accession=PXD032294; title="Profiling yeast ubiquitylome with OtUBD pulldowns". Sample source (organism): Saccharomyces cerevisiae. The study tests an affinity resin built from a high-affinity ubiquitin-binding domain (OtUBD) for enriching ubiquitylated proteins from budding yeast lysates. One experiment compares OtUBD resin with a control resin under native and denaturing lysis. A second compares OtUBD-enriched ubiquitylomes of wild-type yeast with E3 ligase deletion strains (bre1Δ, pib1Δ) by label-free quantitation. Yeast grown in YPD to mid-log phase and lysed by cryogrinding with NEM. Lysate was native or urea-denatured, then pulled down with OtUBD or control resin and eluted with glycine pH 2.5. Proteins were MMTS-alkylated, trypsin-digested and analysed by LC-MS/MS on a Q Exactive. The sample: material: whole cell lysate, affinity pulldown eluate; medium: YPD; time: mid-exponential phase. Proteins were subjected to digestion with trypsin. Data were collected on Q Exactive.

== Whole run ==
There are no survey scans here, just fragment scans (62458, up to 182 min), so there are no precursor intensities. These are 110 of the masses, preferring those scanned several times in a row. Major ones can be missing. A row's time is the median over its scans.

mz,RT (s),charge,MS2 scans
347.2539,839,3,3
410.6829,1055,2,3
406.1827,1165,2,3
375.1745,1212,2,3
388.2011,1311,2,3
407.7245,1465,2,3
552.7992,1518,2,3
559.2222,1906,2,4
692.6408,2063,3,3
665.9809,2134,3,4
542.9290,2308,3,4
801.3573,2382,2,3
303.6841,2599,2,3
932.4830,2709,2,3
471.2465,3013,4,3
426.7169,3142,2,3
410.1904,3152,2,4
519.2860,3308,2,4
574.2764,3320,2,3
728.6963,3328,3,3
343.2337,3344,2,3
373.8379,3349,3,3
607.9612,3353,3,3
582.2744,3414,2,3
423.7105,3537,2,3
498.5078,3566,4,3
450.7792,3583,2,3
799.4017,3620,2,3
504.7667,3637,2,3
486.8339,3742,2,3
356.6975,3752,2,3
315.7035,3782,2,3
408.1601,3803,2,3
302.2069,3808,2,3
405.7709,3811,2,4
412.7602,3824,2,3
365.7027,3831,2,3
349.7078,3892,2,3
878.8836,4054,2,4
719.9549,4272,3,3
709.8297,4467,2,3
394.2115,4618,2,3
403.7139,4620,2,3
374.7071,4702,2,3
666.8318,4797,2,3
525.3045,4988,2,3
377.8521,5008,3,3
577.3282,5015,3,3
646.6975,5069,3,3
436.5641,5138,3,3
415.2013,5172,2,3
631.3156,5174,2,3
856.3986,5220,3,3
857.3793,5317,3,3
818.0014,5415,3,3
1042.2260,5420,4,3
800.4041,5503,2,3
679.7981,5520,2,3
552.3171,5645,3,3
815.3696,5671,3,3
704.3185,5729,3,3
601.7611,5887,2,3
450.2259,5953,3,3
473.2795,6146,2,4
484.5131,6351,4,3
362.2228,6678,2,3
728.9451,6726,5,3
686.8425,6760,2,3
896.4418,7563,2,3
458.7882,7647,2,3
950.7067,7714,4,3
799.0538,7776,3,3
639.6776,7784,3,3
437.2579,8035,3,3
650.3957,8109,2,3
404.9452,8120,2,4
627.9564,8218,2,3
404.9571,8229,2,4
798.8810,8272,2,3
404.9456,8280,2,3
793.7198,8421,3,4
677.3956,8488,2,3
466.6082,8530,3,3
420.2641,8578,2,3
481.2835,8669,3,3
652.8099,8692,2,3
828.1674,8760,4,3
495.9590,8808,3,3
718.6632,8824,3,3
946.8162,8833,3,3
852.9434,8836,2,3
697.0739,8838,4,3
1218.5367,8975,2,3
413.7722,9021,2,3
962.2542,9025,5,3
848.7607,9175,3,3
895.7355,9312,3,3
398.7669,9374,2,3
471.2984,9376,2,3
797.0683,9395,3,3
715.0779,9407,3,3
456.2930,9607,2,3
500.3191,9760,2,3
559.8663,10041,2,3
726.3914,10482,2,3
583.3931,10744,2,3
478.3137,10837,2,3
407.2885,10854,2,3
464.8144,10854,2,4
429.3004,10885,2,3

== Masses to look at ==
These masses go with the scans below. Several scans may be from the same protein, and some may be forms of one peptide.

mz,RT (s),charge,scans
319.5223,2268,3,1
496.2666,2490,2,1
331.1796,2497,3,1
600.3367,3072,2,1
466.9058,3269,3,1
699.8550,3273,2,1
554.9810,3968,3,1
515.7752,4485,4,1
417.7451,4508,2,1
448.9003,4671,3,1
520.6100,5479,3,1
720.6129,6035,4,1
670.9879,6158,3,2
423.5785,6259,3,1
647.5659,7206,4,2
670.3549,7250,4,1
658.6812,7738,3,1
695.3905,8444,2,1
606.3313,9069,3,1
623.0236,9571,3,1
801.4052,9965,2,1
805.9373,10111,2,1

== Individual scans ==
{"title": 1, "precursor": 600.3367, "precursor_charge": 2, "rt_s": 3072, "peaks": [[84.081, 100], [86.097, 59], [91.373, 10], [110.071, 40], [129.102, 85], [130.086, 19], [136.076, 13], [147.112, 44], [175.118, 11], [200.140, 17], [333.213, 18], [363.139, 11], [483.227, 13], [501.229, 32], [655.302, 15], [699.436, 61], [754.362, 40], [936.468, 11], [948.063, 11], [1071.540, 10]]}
Sequences that fit:
1. KGEADPGVISVK (0.90)
Ion assignments:
ion	m/z
y1	147.11
y3	333.21
y7	699.44
b5	501.23
b7	655.30
b8	754.36
y1-H2O	129.10
y1-NH3	130.09
b10-H2O	936.47
K-NH3 immonium	84.08
L/I immonium	86.10

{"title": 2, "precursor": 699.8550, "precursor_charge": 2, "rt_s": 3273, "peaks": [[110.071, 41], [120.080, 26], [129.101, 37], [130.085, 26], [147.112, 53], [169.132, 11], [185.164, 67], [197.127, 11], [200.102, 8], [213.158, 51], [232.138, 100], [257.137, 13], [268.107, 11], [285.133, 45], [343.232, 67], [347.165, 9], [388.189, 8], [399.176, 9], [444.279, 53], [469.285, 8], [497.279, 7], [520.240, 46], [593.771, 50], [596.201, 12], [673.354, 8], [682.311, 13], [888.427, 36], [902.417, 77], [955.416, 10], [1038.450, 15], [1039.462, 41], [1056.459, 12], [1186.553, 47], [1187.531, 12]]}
Sequences that fit:
1. IVFHNDNDTPVK (0.99)
Ion assignments:
ion	m/z
y1	147.11
y3	343.23
y4	444.28
y6	673.35
y8	902.42
y9	1039.46
y9^2+	520.24
y10	1186.55
y10^2+	593.77
b2	213.16
b4	497.28
b8	955.42
b9	1056.46
y1-H2O	129.10
y1-NH3	130.09
b9-H2O	1038.45
a2	185.16
a4	469.29
internal PV-CO	169.13
internal PV	197.13
internal FH-CO	257.14
internal FH	285.13
internal FHN	399.18
H immonium	110.07
F immonium	120.08

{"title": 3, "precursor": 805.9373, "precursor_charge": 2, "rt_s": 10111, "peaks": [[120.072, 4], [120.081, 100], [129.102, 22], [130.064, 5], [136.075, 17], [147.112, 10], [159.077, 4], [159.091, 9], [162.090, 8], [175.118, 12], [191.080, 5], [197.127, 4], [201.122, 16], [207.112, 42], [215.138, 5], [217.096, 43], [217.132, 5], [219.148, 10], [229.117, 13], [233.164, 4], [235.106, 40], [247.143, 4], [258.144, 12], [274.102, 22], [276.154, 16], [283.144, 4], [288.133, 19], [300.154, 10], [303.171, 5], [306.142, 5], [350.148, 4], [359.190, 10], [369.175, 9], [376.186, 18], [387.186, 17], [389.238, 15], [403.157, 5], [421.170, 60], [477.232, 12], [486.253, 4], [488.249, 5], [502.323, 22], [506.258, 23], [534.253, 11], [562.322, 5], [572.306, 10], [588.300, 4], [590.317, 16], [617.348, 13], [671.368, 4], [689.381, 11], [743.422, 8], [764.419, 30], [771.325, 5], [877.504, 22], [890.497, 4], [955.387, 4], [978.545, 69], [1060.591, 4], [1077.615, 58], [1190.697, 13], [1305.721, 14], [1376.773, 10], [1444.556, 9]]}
Sequences that fit:
1. FSADIVTLFDLIEK (0.99)
Ion assignments:
ion	m/z
y1	147.11
y2	276.15
y3	389.24
y4	502.32
y5	617.35
y6	764.42
y7	877.50
y8	978.55
y9	1077.62
y10	1190.70
y11	1305.72
y12	1376.77
b2	235.11
b3	306.14
b4	421.17
b5	534.25
y1-H2O	129.10
y2-H2O	258.14
y9-NH3	1060.59
b2-H2O	217.10
b3-H2O	288.13
b4-H2O	403.16
a2	207.11
a5	506.26
internal SA	159.08
internal TL-H2O	197.13
internal VT	201.12
internal TL	215.14
internal DI	229.12
internal SAD	274.10
internal ADI	300.15
internal LFD	376.19
internal SADI	387.19
internal TLFD	477.23
F immonium	120.08

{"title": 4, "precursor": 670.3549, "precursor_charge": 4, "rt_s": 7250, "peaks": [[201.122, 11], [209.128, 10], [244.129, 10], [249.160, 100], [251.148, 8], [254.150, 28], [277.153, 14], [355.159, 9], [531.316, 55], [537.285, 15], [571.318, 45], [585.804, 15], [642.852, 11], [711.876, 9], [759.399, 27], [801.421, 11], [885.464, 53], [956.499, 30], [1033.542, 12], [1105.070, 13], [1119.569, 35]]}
Sequences that fit:
1. IYPPPHSLLQYHLYAPEQPSSLK (0.60)
Ion assignments:
ion	m/z
y5	531.32
y8	885.46
y9	956.50
y10	1119.57
y21^3+	801.42
b2	277.15
a2	249.16
internal SL	201.12
internal HL	251.15
internal PEQ	355.16

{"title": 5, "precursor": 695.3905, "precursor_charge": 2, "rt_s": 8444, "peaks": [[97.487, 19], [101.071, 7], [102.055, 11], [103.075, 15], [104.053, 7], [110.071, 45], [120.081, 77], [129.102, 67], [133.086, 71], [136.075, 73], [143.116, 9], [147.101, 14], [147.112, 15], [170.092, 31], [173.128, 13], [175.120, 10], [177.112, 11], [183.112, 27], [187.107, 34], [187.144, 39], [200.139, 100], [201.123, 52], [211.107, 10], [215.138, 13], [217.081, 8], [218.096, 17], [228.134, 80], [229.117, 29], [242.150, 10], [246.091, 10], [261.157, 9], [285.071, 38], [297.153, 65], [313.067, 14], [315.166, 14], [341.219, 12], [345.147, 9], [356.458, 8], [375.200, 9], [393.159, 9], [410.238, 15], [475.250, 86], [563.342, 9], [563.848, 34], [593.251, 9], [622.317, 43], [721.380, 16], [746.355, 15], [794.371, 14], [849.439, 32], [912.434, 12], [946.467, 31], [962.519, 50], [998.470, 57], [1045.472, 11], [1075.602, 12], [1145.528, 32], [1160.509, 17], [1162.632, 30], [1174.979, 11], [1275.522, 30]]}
Sequences that fit:
1. NLSILQVFPSSGK (0.99)
Ion assignments:
ion	m/z
y1	147.11
y5	475.25
y6	622.32
y7	721.38
y8	849.44
y9	962.52
y10	1075.60
y11	1162.63
b2	228.13
b3	315.17
y1-H2O	129.10
y2-NH3	187.11
b2-NH3	211.11
b3-H2O	297.15
b4-H2O	410.24
a2	200.14
internal LS-CO	173.13
internal LS-H2O	183.11
internal LS	201.12
internal LQ	242.15
internal QVF	375.20
Q immonium	101.07
F immonium	120.08

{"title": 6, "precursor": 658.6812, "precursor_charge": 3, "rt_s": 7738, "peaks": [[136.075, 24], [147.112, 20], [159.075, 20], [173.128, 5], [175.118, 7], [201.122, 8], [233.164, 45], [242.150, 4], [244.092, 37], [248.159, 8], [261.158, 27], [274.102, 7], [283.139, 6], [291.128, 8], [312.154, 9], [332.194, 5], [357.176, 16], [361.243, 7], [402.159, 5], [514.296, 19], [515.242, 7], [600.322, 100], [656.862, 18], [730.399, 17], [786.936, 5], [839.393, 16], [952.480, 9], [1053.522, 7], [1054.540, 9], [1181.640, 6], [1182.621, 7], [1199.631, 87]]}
Sequences that fit:
1. SADQLFIPNNIREDLTK (0.99)
Ion assignments:
ion	m/z
y1	147.11
y2	248.16
y3	361.24
y10	1199.63
y10^2+	600.32
y11^2+	656.86
y12^2+	730.40
y13^2+	786.94
b2	159.08
b3	274.10
b4	402.16
b5	515.24
internal LF-CO	233.16
internal QL	242.15
internal DQ	244.09
internal LF	261.16
internal DQL	357.18

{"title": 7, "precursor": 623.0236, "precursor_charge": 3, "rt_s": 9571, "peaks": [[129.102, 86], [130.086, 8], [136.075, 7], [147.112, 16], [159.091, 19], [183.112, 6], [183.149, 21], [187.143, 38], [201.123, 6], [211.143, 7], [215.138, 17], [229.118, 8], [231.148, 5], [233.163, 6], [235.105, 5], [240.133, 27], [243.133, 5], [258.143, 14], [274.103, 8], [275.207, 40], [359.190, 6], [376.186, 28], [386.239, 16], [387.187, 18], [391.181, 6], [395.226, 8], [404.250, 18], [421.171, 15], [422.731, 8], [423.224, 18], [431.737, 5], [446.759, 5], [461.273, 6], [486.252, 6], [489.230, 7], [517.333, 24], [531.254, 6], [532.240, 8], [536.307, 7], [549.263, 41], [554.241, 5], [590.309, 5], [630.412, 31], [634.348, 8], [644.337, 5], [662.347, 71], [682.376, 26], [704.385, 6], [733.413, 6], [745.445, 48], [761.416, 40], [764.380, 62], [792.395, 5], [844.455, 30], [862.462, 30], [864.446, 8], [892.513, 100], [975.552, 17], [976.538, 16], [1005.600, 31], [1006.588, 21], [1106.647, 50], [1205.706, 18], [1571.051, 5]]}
Sequences that fit:
1. KFSADIVTLFDLIEKK (0.99)
Ion assignments:
ion	m/z
y1	147.11
y2	275.21
y3	404.25
y4	517.33
y5	630.41
y6	745.45
y7	892.51
y7^2+	446.76
y8	1005.60
y9	1106.65
y10	1205.71
b5	549.26
b6	662.35
b7	761.42
b8	862.46
b8^2+	431.74
b9	975.55
y1-H2O	129.10
y1-NH3	130.09
y3-H2O	386.24
b5-H2O	531.25
b5-NH3	532.24
b6-H2O	644.34
b8-H2O	844.46
b8-H2O^2+	422.73
b8-NH3^2+	423.22
internal VT-H2O	183.11
internal TL-CO	187.14
internal VT	201.12
internal TL	215.14
internal DI	229.12
internal FS	235.11
internal EK-H2O	240.13
internal IE	243.13
internal EK	258.14
internal SAD	274.10
internal LFD	376.19
internal SADI	387.19
internal FSAD	421.17
internal VTLF	461.27

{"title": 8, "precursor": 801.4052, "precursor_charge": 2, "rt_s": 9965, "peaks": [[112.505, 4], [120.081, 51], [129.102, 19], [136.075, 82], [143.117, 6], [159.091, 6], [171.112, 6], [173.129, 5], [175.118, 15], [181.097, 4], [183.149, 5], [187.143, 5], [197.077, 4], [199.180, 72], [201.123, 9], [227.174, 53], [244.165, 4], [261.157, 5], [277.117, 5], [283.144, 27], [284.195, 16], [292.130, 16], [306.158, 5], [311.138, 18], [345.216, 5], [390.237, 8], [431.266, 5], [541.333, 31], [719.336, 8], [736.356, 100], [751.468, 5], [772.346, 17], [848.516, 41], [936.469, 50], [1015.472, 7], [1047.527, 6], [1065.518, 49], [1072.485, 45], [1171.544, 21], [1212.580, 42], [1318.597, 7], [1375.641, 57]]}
Sequences that fit:
1. LIYFESLPWFMR (0.90)
Ion assignments:
ion	m/z
y1	175.12
y2	306.16
y5	736.36
y7	936.47
y8	1065.52
y9	1212.58
y10	1375.64
b2	227.17
b3	390.24
y5-NH3	719.34
a2	199.18
internal SL-CO	173.13
internal SL	201.12
internal FE	277.12
internal YF-CO	283.14
internal YF	311.14
F immonium	120.08
Y immonium	136.08
W immonium	159.09

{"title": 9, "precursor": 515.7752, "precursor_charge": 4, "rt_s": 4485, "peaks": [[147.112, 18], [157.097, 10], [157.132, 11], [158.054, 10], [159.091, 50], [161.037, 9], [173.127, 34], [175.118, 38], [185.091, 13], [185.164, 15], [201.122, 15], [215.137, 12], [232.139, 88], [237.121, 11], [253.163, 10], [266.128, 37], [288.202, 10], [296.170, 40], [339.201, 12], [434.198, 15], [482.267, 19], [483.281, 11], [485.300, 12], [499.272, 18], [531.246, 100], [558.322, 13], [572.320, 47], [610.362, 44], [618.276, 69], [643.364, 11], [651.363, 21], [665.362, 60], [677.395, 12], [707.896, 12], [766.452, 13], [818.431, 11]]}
Sequences that fit:
1. LRPDHASRPLWISPSDGR (0.90)
Ion assignments:
ion	m/z
y1	175.12
y2	232.14
y4	434.20
y5	531.25
y5^2+	266.13
y6	618.28
b4	482.27
b10^2+	572.32
b11^2+	665.36
b2-NH3	253.16
internal SP-CO	157.10
internal IS-CO	173.13
internal SP	185.09
internal IS	201.12
W immonium	159.09

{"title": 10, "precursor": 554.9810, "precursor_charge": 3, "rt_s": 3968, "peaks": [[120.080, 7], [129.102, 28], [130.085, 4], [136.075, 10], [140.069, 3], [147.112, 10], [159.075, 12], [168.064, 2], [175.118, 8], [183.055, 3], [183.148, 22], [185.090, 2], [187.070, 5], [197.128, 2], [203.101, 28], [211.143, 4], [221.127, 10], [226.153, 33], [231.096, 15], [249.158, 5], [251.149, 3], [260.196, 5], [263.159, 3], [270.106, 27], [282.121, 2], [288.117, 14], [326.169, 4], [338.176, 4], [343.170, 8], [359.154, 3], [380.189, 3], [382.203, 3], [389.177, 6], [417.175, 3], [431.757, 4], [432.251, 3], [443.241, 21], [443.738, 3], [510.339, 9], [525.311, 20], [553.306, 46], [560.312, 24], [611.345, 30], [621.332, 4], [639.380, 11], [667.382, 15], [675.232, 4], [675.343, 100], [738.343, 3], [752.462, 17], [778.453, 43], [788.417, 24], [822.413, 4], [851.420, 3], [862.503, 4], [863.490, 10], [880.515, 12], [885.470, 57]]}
Sequences that fit:
1. GERPIPKPLDGNTLR (0.99)
Ion assignments:
ion	m/z
y1	175.12
y5	560.31
y6	675.34
y6^2+	338.18
y7	788.42
y8	885.47
y8^2+	443.24
b2	187.07
b3	343.17
b5	553.31
b7	778.45
a2	159.08
a5	525.31
internal PI-CO	183.15
internal PI	211.14
internal PK	226.15
internal PLD	326.17

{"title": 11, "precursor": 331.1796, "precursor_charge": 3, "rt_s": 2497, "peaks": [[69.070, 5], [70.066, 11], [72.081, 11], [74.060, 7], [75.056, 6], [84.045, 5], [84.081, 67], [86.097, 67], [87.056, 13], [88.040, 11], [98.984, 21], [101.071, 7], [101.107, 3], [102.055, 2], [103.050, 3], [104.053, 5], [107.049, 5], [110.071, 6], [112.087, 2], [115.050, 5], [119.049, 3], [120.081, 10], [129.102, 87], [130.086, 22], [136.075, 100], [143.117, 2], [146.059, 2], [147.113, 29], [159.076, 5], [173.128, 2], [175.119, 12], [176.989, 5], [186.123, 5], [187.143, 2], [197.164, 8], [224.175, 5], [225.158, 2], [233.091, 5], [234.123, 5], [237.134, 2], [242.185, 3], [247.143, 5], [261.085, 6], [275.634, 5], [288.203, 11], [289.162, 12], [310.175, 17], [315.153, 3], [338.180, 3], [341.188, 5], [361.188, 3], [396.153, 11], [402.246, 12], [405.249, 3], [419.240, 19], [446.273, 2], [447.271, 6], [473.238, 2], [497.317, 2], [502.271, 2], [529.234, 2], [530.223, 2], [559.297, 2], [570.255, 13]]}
Sequences that fit:
1. KIYNYYK (0.95)
Ion assignments:
ion	m/z
y1	147.11
y1^2+	74.06
y2	310.18
y3	473.24
b2	242.19
b3	405.25
y1-H2O	129.10
y1-NH3	130.09
y4-NH3	570.26
b2-H2O	224.18
b2-NH3	225.16
a1	101.11
K-NH3 immonium	84.08
L/I immonium	86.10
N immonium	87.06
Y immonium	136.08

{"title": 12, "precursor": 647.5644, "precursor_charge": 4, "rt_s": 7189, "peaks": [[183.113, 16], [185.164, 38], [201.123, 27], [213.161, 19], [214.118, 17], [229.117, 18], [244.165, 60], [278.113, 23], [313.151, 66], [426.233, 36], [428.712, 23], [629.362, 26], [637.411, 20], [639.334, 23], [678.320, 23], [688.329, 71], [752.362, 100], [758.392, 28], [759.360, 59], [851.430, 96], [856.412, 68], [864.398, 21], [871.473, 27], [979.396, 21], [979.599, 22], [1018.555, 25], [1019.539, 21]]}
Sequences that fit:
1. LDPGHSALDWHSLTSNPANYYTK (0.60)
Ion assignments:
ion	m/z
y5	688.33
y6	759.36
y7	856.41
y7^2+	428.71
b2	229.12
b7	678.32
a2	201.12

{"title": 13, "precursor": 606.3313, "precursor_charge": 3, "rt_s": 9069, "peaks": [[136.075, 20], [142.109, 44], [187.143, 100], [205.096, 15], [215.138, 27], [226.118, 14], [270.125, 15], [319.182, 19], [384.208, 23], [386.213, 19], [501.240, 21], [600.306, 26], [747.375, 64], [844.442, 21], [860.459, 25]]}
Sequences that fit:
1. YWRPQILLFVDNPR (0.90)
Ion assignments:
ion	m/z
y3	386.21
y4	501.24
y5	600.31
y6	747.38
y7	860.46
b6	844.44
internal PQ	226.12
Y immonium	136.08

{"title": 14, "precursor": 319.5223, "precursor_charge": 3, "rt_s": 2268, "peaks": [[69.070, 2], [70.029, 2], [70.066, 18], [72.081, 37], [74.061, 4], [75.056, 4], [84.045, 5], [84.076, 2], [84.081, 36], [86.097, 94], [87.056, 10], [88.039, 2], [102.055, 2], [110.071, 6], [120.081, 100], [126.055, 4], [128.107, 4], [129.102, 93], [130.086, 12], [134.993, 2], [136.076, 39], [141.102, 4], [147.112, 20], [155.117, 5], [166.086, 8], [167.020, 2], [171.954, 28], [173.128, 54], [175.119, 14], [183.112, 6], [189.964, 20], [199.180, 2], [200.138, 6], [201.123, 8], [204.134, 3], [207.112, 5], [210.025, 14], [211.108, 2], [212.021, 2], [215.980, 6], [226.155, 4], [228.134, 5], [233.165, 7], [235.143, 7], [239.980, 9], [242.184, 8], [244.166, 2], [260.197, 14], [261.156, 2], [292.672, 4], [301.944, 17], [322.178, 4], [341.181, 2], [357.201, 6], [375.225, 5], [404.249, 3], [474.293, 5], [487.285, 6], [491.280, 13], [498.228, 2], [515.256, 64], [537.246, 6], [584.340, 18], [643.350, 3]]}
Sequences that fit:
1. SLLKPNER (0.95)
Ion assignments:
ion	m/z
y1	175.12
y4	515.26
y5	643.35
y5^2+	322.18
b2	201.12
y4-NH3	498.23
b2-H2O	183.11
a2	173.13
P immonium	70.07
E-H2O immonium	84.05
K-NH3 immonium	84.08
L/I immonium	86.10
N immonium	87.06
E immonium	102.06

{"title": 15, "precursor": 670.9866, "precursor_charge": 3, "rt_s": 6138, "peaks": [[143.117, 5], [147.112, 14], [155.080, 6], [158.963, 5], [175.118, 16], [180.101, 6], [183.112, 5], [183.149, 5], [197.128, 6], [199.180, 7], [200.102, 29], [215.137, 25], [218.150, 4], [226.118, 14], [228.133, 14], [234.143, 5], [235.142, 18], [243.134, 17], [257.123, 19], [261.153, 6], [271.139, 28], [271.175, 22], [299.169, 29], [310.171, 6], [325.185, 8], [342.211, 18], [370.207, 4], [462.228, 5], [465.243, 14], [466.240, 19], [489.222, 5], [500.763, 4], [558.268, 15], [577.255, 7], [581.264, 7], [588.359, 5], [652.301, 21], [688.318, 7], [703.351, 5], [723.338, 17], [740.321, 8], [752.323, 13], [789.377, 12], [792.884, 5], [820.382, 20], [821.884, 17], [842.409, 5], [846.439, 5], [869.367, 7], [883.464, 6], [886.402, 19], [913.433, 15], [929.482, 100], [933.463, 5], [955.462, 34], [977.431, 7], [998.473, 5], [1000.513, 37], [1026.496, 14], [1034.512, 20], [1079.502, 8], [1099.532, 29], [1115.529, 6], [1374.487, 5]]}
Sequences that fit:
1. EYRLEEITPQSIDDM[+15.9949]R (0.90)
Ion assignments:
ion	m/z
y1	175.12
y6	752.32
y8	977.43
y8^2+	489.22
b6	820.38
b7	933.46
b8	1034.51
y8-CH4SO	913.43

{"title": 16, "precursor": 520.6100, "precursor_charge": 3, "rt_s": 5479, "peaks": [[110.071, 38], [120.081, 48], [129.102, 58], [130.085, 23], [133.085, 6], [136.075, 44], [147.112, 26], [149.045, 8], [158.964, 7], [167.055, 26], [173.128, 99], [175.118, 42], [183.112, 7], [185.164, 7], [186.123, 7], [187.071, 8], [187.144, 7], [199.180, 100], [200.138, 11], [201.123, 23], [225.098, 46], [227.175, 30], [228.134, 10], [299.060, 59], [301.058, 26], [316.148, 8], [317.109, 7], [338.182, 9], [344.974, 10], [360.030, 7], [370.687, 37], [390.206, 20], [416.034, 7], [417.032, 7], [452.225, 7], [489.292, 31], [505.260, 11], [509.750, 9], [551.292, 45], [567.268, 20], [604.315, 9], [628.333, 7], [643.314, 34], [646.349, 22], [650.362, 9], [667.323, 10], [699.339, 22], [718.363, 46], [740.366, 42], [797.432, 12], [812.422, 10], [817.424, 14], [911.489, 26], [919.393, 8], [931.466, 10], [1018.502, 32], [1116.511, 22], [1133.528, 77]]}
Sequences that fit:
1. ILTVDSNVNDWKR (0.99)
Ion assignments:
ion	m/z
y1	175.12
y3	489.29
y4	604.32
y5	718.36
y6	817.42
y7	931.47
y8	1018.50
y8^2+	509.75
y9	1133.53
y9^2+	567.27
y11^2+	667.32
b2	227.18
y9-NH3	1116.51
a2	199.18
internal TVD	316.15
internal DSN	317.11

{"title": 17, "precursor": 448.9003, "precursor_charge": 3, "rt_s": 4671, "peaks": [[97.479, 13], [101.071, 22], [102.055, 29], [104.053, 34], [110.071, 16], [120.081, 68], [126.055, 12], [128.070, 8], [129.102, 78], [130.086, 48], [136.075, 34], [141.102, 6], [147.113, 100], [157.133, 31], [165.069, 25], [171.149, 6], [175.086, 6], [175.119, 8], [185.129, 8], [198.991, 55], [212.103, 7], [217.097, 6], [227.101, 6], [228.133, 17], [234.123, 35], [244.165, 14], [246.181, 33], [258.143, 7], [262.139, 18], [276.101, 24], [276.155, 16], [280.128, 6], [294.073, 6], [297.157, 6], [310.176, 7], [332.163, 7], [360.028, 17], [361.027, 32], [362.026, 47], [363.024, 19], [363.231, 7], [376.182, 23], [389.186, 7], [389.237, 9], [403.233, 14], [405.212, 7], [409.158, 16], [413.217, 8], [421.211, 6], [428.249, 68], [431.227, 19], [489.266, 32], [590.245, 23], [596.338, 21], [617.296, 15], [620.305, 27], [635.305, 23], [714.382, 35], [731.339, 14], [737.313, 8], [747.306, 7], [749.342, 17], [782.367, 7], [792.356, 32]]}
Sequences that fit:
1. KADLPAEMLNDK (0.99)
Ion assignments:
ion	m/z
y1	147.11
y2	262.14
y3	376.18
y4	489.27
y5	620.31
y6	749.34
b4	428.25
b6	596.34
y1-H2O	129.10
y1-NH3	130.09
y6-H2O	731.34
b3-H2O	297.16
E immonium	102.06
M immonium	104.05

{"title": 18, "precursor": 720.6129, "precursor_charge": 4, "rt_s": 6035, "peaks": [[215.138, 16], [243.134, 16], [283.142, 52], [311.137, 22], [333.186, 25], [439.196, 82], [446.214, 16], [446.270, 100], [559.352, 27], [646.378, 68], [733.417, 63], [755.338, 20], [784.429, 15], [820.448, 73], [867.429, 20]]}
Sequences that fit:
1. FYQIPGTHRPSSAISSSNESSSLLSAR (0.90)
Ion assignments:
ion	m/z
y3	333.19
y4	446.27
y5	559.35
y7	733.42
y8	820.45
b2	311.14
b3	439.20
a2	283.14

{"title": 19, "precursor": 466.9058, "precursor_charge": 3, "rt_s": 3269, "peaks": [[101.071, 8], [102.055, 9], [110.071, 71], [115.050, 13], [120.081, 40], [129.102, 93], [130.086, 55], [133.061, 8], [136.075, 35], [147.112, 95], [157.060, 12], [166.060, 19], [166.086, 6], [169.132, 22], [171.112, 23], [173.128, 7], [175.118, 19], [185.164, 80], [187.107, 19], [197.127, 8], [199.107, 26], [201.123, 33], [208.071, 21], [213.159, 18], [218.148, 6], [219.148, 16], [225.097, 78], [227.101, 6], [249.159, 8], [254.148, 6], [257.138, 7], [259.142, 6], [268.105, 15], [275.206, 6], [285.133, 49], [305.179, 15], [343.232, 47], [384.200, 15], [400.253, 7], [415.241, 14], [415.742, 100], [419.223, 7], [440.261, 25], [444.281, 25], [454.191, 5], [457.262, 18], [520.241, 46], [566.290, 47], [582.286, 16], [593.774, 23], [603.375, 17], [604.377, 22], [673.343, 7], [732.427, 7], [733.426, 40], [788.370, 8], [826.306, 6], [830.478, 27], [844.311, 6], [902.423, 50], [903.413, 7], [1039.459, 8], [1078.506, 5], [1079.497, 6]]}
The same neutral mass as scan 2, at another charge and at about the same time. The peaks in common include that scan's b2, y1, y3, y4, y6, y8, y9^2+ and y10^2+.
Sequences that fit:
1. IVFHNDNDTPVK (0.99)
Ion assignments:
ion	m/z
y1	147.11
y3	343.23
y4	444.28
y6	673.34
y7	788.37
y8	902.42
y9^2+	520.24
y10^2+	593.77
b2	213.16
y1-H2O	129.10
y1-NH3	130.09
a2	185.16
internal VFH	384.20
H immonium	110.07
F immonium	120.08

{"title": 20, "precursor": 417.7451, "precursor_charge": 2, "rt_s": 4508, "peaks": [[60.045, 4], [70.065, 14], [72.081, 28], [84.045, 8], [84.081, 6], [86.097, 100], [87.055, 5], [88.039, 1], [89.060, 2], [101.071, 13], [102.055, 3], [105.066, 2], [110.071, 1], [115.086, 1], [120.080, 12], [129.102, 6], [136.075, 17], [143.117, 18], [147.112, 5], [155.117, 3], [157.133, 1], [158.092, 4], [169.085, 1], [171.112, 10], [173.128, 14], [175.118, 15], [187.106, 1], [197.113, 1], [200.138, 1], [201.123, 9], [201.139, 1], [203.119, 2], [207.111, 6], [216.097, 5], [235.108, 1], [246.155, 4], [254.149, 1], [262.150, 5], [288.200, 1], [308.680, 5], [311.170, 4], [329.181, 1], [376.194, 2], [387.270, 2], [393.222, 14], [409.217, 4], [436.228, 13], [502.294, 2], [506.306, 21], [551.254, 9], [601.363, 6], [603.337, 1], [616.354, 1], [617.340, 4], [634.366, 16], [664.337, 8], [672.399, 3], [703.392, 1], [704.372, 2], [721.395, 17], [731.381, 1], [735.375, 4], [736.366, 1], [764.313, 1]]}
Sequences that fit:
1. LSQLFAR (0.99)
Ion assignments:
ion	m/z
y1	175.12
y2	246.16
y3	393.22
y4	506.31
y5	634.37
y6	721.40
b2	201.12
b3	329.18
y1-NH3	158.09
y3-NH3	376.19
y5-NH3	617.34
y6-H2O	703.39
y6-NH3	704.37
b3-H2O	311.17
a2	173.13
internal SQ	216.10
S immonium	60.05
Q-NH3 immonium	84.05
L/I immonium	86.10
Q immonium	101.07
F immonium	120.08

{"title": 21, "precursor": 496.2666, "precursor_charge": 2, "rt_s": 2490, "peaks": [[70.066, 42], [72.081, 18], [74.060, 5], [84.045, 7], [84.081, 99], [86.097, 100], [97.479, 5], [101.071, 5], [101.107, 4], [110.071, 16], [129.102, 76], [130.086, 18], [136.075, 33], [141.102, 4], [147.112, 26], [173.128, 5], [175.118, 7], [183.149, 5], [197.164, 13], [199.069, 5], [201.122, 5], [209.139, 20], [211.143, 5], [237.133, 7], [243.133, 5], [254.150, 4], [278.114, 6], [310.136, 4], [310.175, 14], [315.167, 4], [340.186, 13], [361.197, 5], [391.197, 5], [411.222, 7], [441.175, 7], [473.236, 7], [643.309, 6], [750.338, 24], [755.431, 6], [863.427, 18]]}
The same neutral mass as scan 11, in a different charge state and at about the same time. Recurring here: that scan's y1, y2 and y3.
Sequences that fit:
1. KIYNYYK (0.99)
Ion assignments:
ion	m/z
y1	147.11
y2	310.18
y3	473.24
y5	750.34
y6	863.43
y1-H2O	129.10
y1-NH3	130.09
a1	101.11
internal IYN	391.20
internal YNY	441.18
K-NH3 immonium	84.08
L/I immonium	86.10
Y immonium	136.08

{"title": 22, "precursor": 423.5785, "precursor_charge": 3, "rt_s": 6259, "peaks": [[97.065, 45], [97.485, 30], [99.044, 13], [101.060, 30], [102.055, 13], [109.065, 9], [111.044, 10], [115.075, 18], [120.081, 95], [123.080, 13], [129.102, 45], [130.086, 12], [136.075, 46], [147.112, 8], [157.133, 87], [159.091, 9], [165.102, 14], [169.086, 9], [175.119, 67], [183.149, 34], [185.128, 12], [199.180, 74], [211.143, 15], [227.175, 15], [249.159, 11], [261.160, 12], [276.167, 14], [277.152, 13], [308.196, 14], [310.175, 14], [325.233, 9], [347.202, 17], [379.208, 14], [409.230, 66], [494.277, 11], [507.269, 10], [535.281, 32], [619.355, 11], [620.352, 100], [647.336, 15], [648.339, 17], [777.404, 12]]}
Sequences that fit:
1. AIPPLLESTATR (0.99)
Ion assignments:
ion	m/z
y1	175.12
y2	276.17
y3	347.20
y5	535.28
y7	777.40
y9^2+	494.28
b2	185.13
y3-H2O^2+	165.10
a2	157.13
internal IPP	308.20
E immonium	102.06

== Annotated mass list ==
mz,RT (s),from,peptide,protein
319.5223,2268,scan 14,SLLKPNER,PAN3
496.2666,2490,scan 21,KIYNYYK,TAL1
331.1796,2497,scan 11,KIYNYYK,TAL1
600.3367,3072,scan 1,KGEADPGVISVK,TAL1
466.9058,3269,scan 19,IVFHNDNDTPVK,GPI16
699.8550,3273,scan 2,IVFHNDNDTPVK,GPI16
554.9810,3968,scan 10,GERPIPKPLDGNTLR,GPI16
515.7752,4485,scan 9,LRPDHASRPLWISPSDGR,SSL2
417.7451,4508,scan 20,LSQLFAR,GPI16
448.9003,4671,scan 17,KADLPAEMLNDK,HPT1
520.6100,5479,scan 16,ILTVDSNVNDWKR,NEW1
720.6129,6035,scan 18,FYQIPGTHRPSSAISSSNESSSLLSAR,VHC1
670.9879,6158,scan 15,EYRLEEITPQSIDDM[+15.9949]R,PAN3
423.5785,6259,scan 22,AIPPLLESTATR,GPI16
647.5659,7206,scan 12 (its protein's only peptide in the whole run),LDPGHSALDWHSLTSNPANYYTK (uncertain),"IRC21, if the peptide is right (rests on one peptide)"
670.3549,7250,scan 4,IYPPPHSLLQYHLYAPEQPSSLK (uncertain),"PAN3, if the peptide is right"
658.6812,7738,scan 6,SADQLFIPNNIREDLTK,PAN3
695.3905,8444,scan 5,NLSILQVFPSSGK,PAN3
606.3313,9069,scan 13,YWRPQILLFVDNPR,VHC1
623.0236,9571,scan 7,KFSADIVTLFDLIEKK,TAL1
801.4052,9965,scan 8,LIYFESLPWFMR,GPI16
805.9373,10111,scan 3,FSADIVTLFDLIEK,TAL1

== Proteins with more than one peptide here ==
- Scans 1, 3, 7, 11 and 21: 4 peptides of Transaldolase (TAL1, P15019). These scans cover residues 208-226 and 317-332 of its 335 residues.
- Scans 2, 8, 10, 19, 20 and 22: 5 peptides of GPI transamidase component GPI16 (GPI16, P38875). These scans cover residues 84-95, 275-289, 314-320 and 413-436 of its 610 residues.
- Scans 5, 6, 14 and 15: 4 peptides of PAN2-PAN3 deadenylation complex subunit PAN3 (PAN3, P36102). These scans cover residues 244-268, 270-282 and 501-516 of its 679 residues. Scan 4 may belong here too.
- Scans 13 and 18: 2 peptides of Vacuolar cation-chloride cotransporter 1 (VHC1, P38329). These scans cover residues 5-31 and 537-550 of its 1120 residues.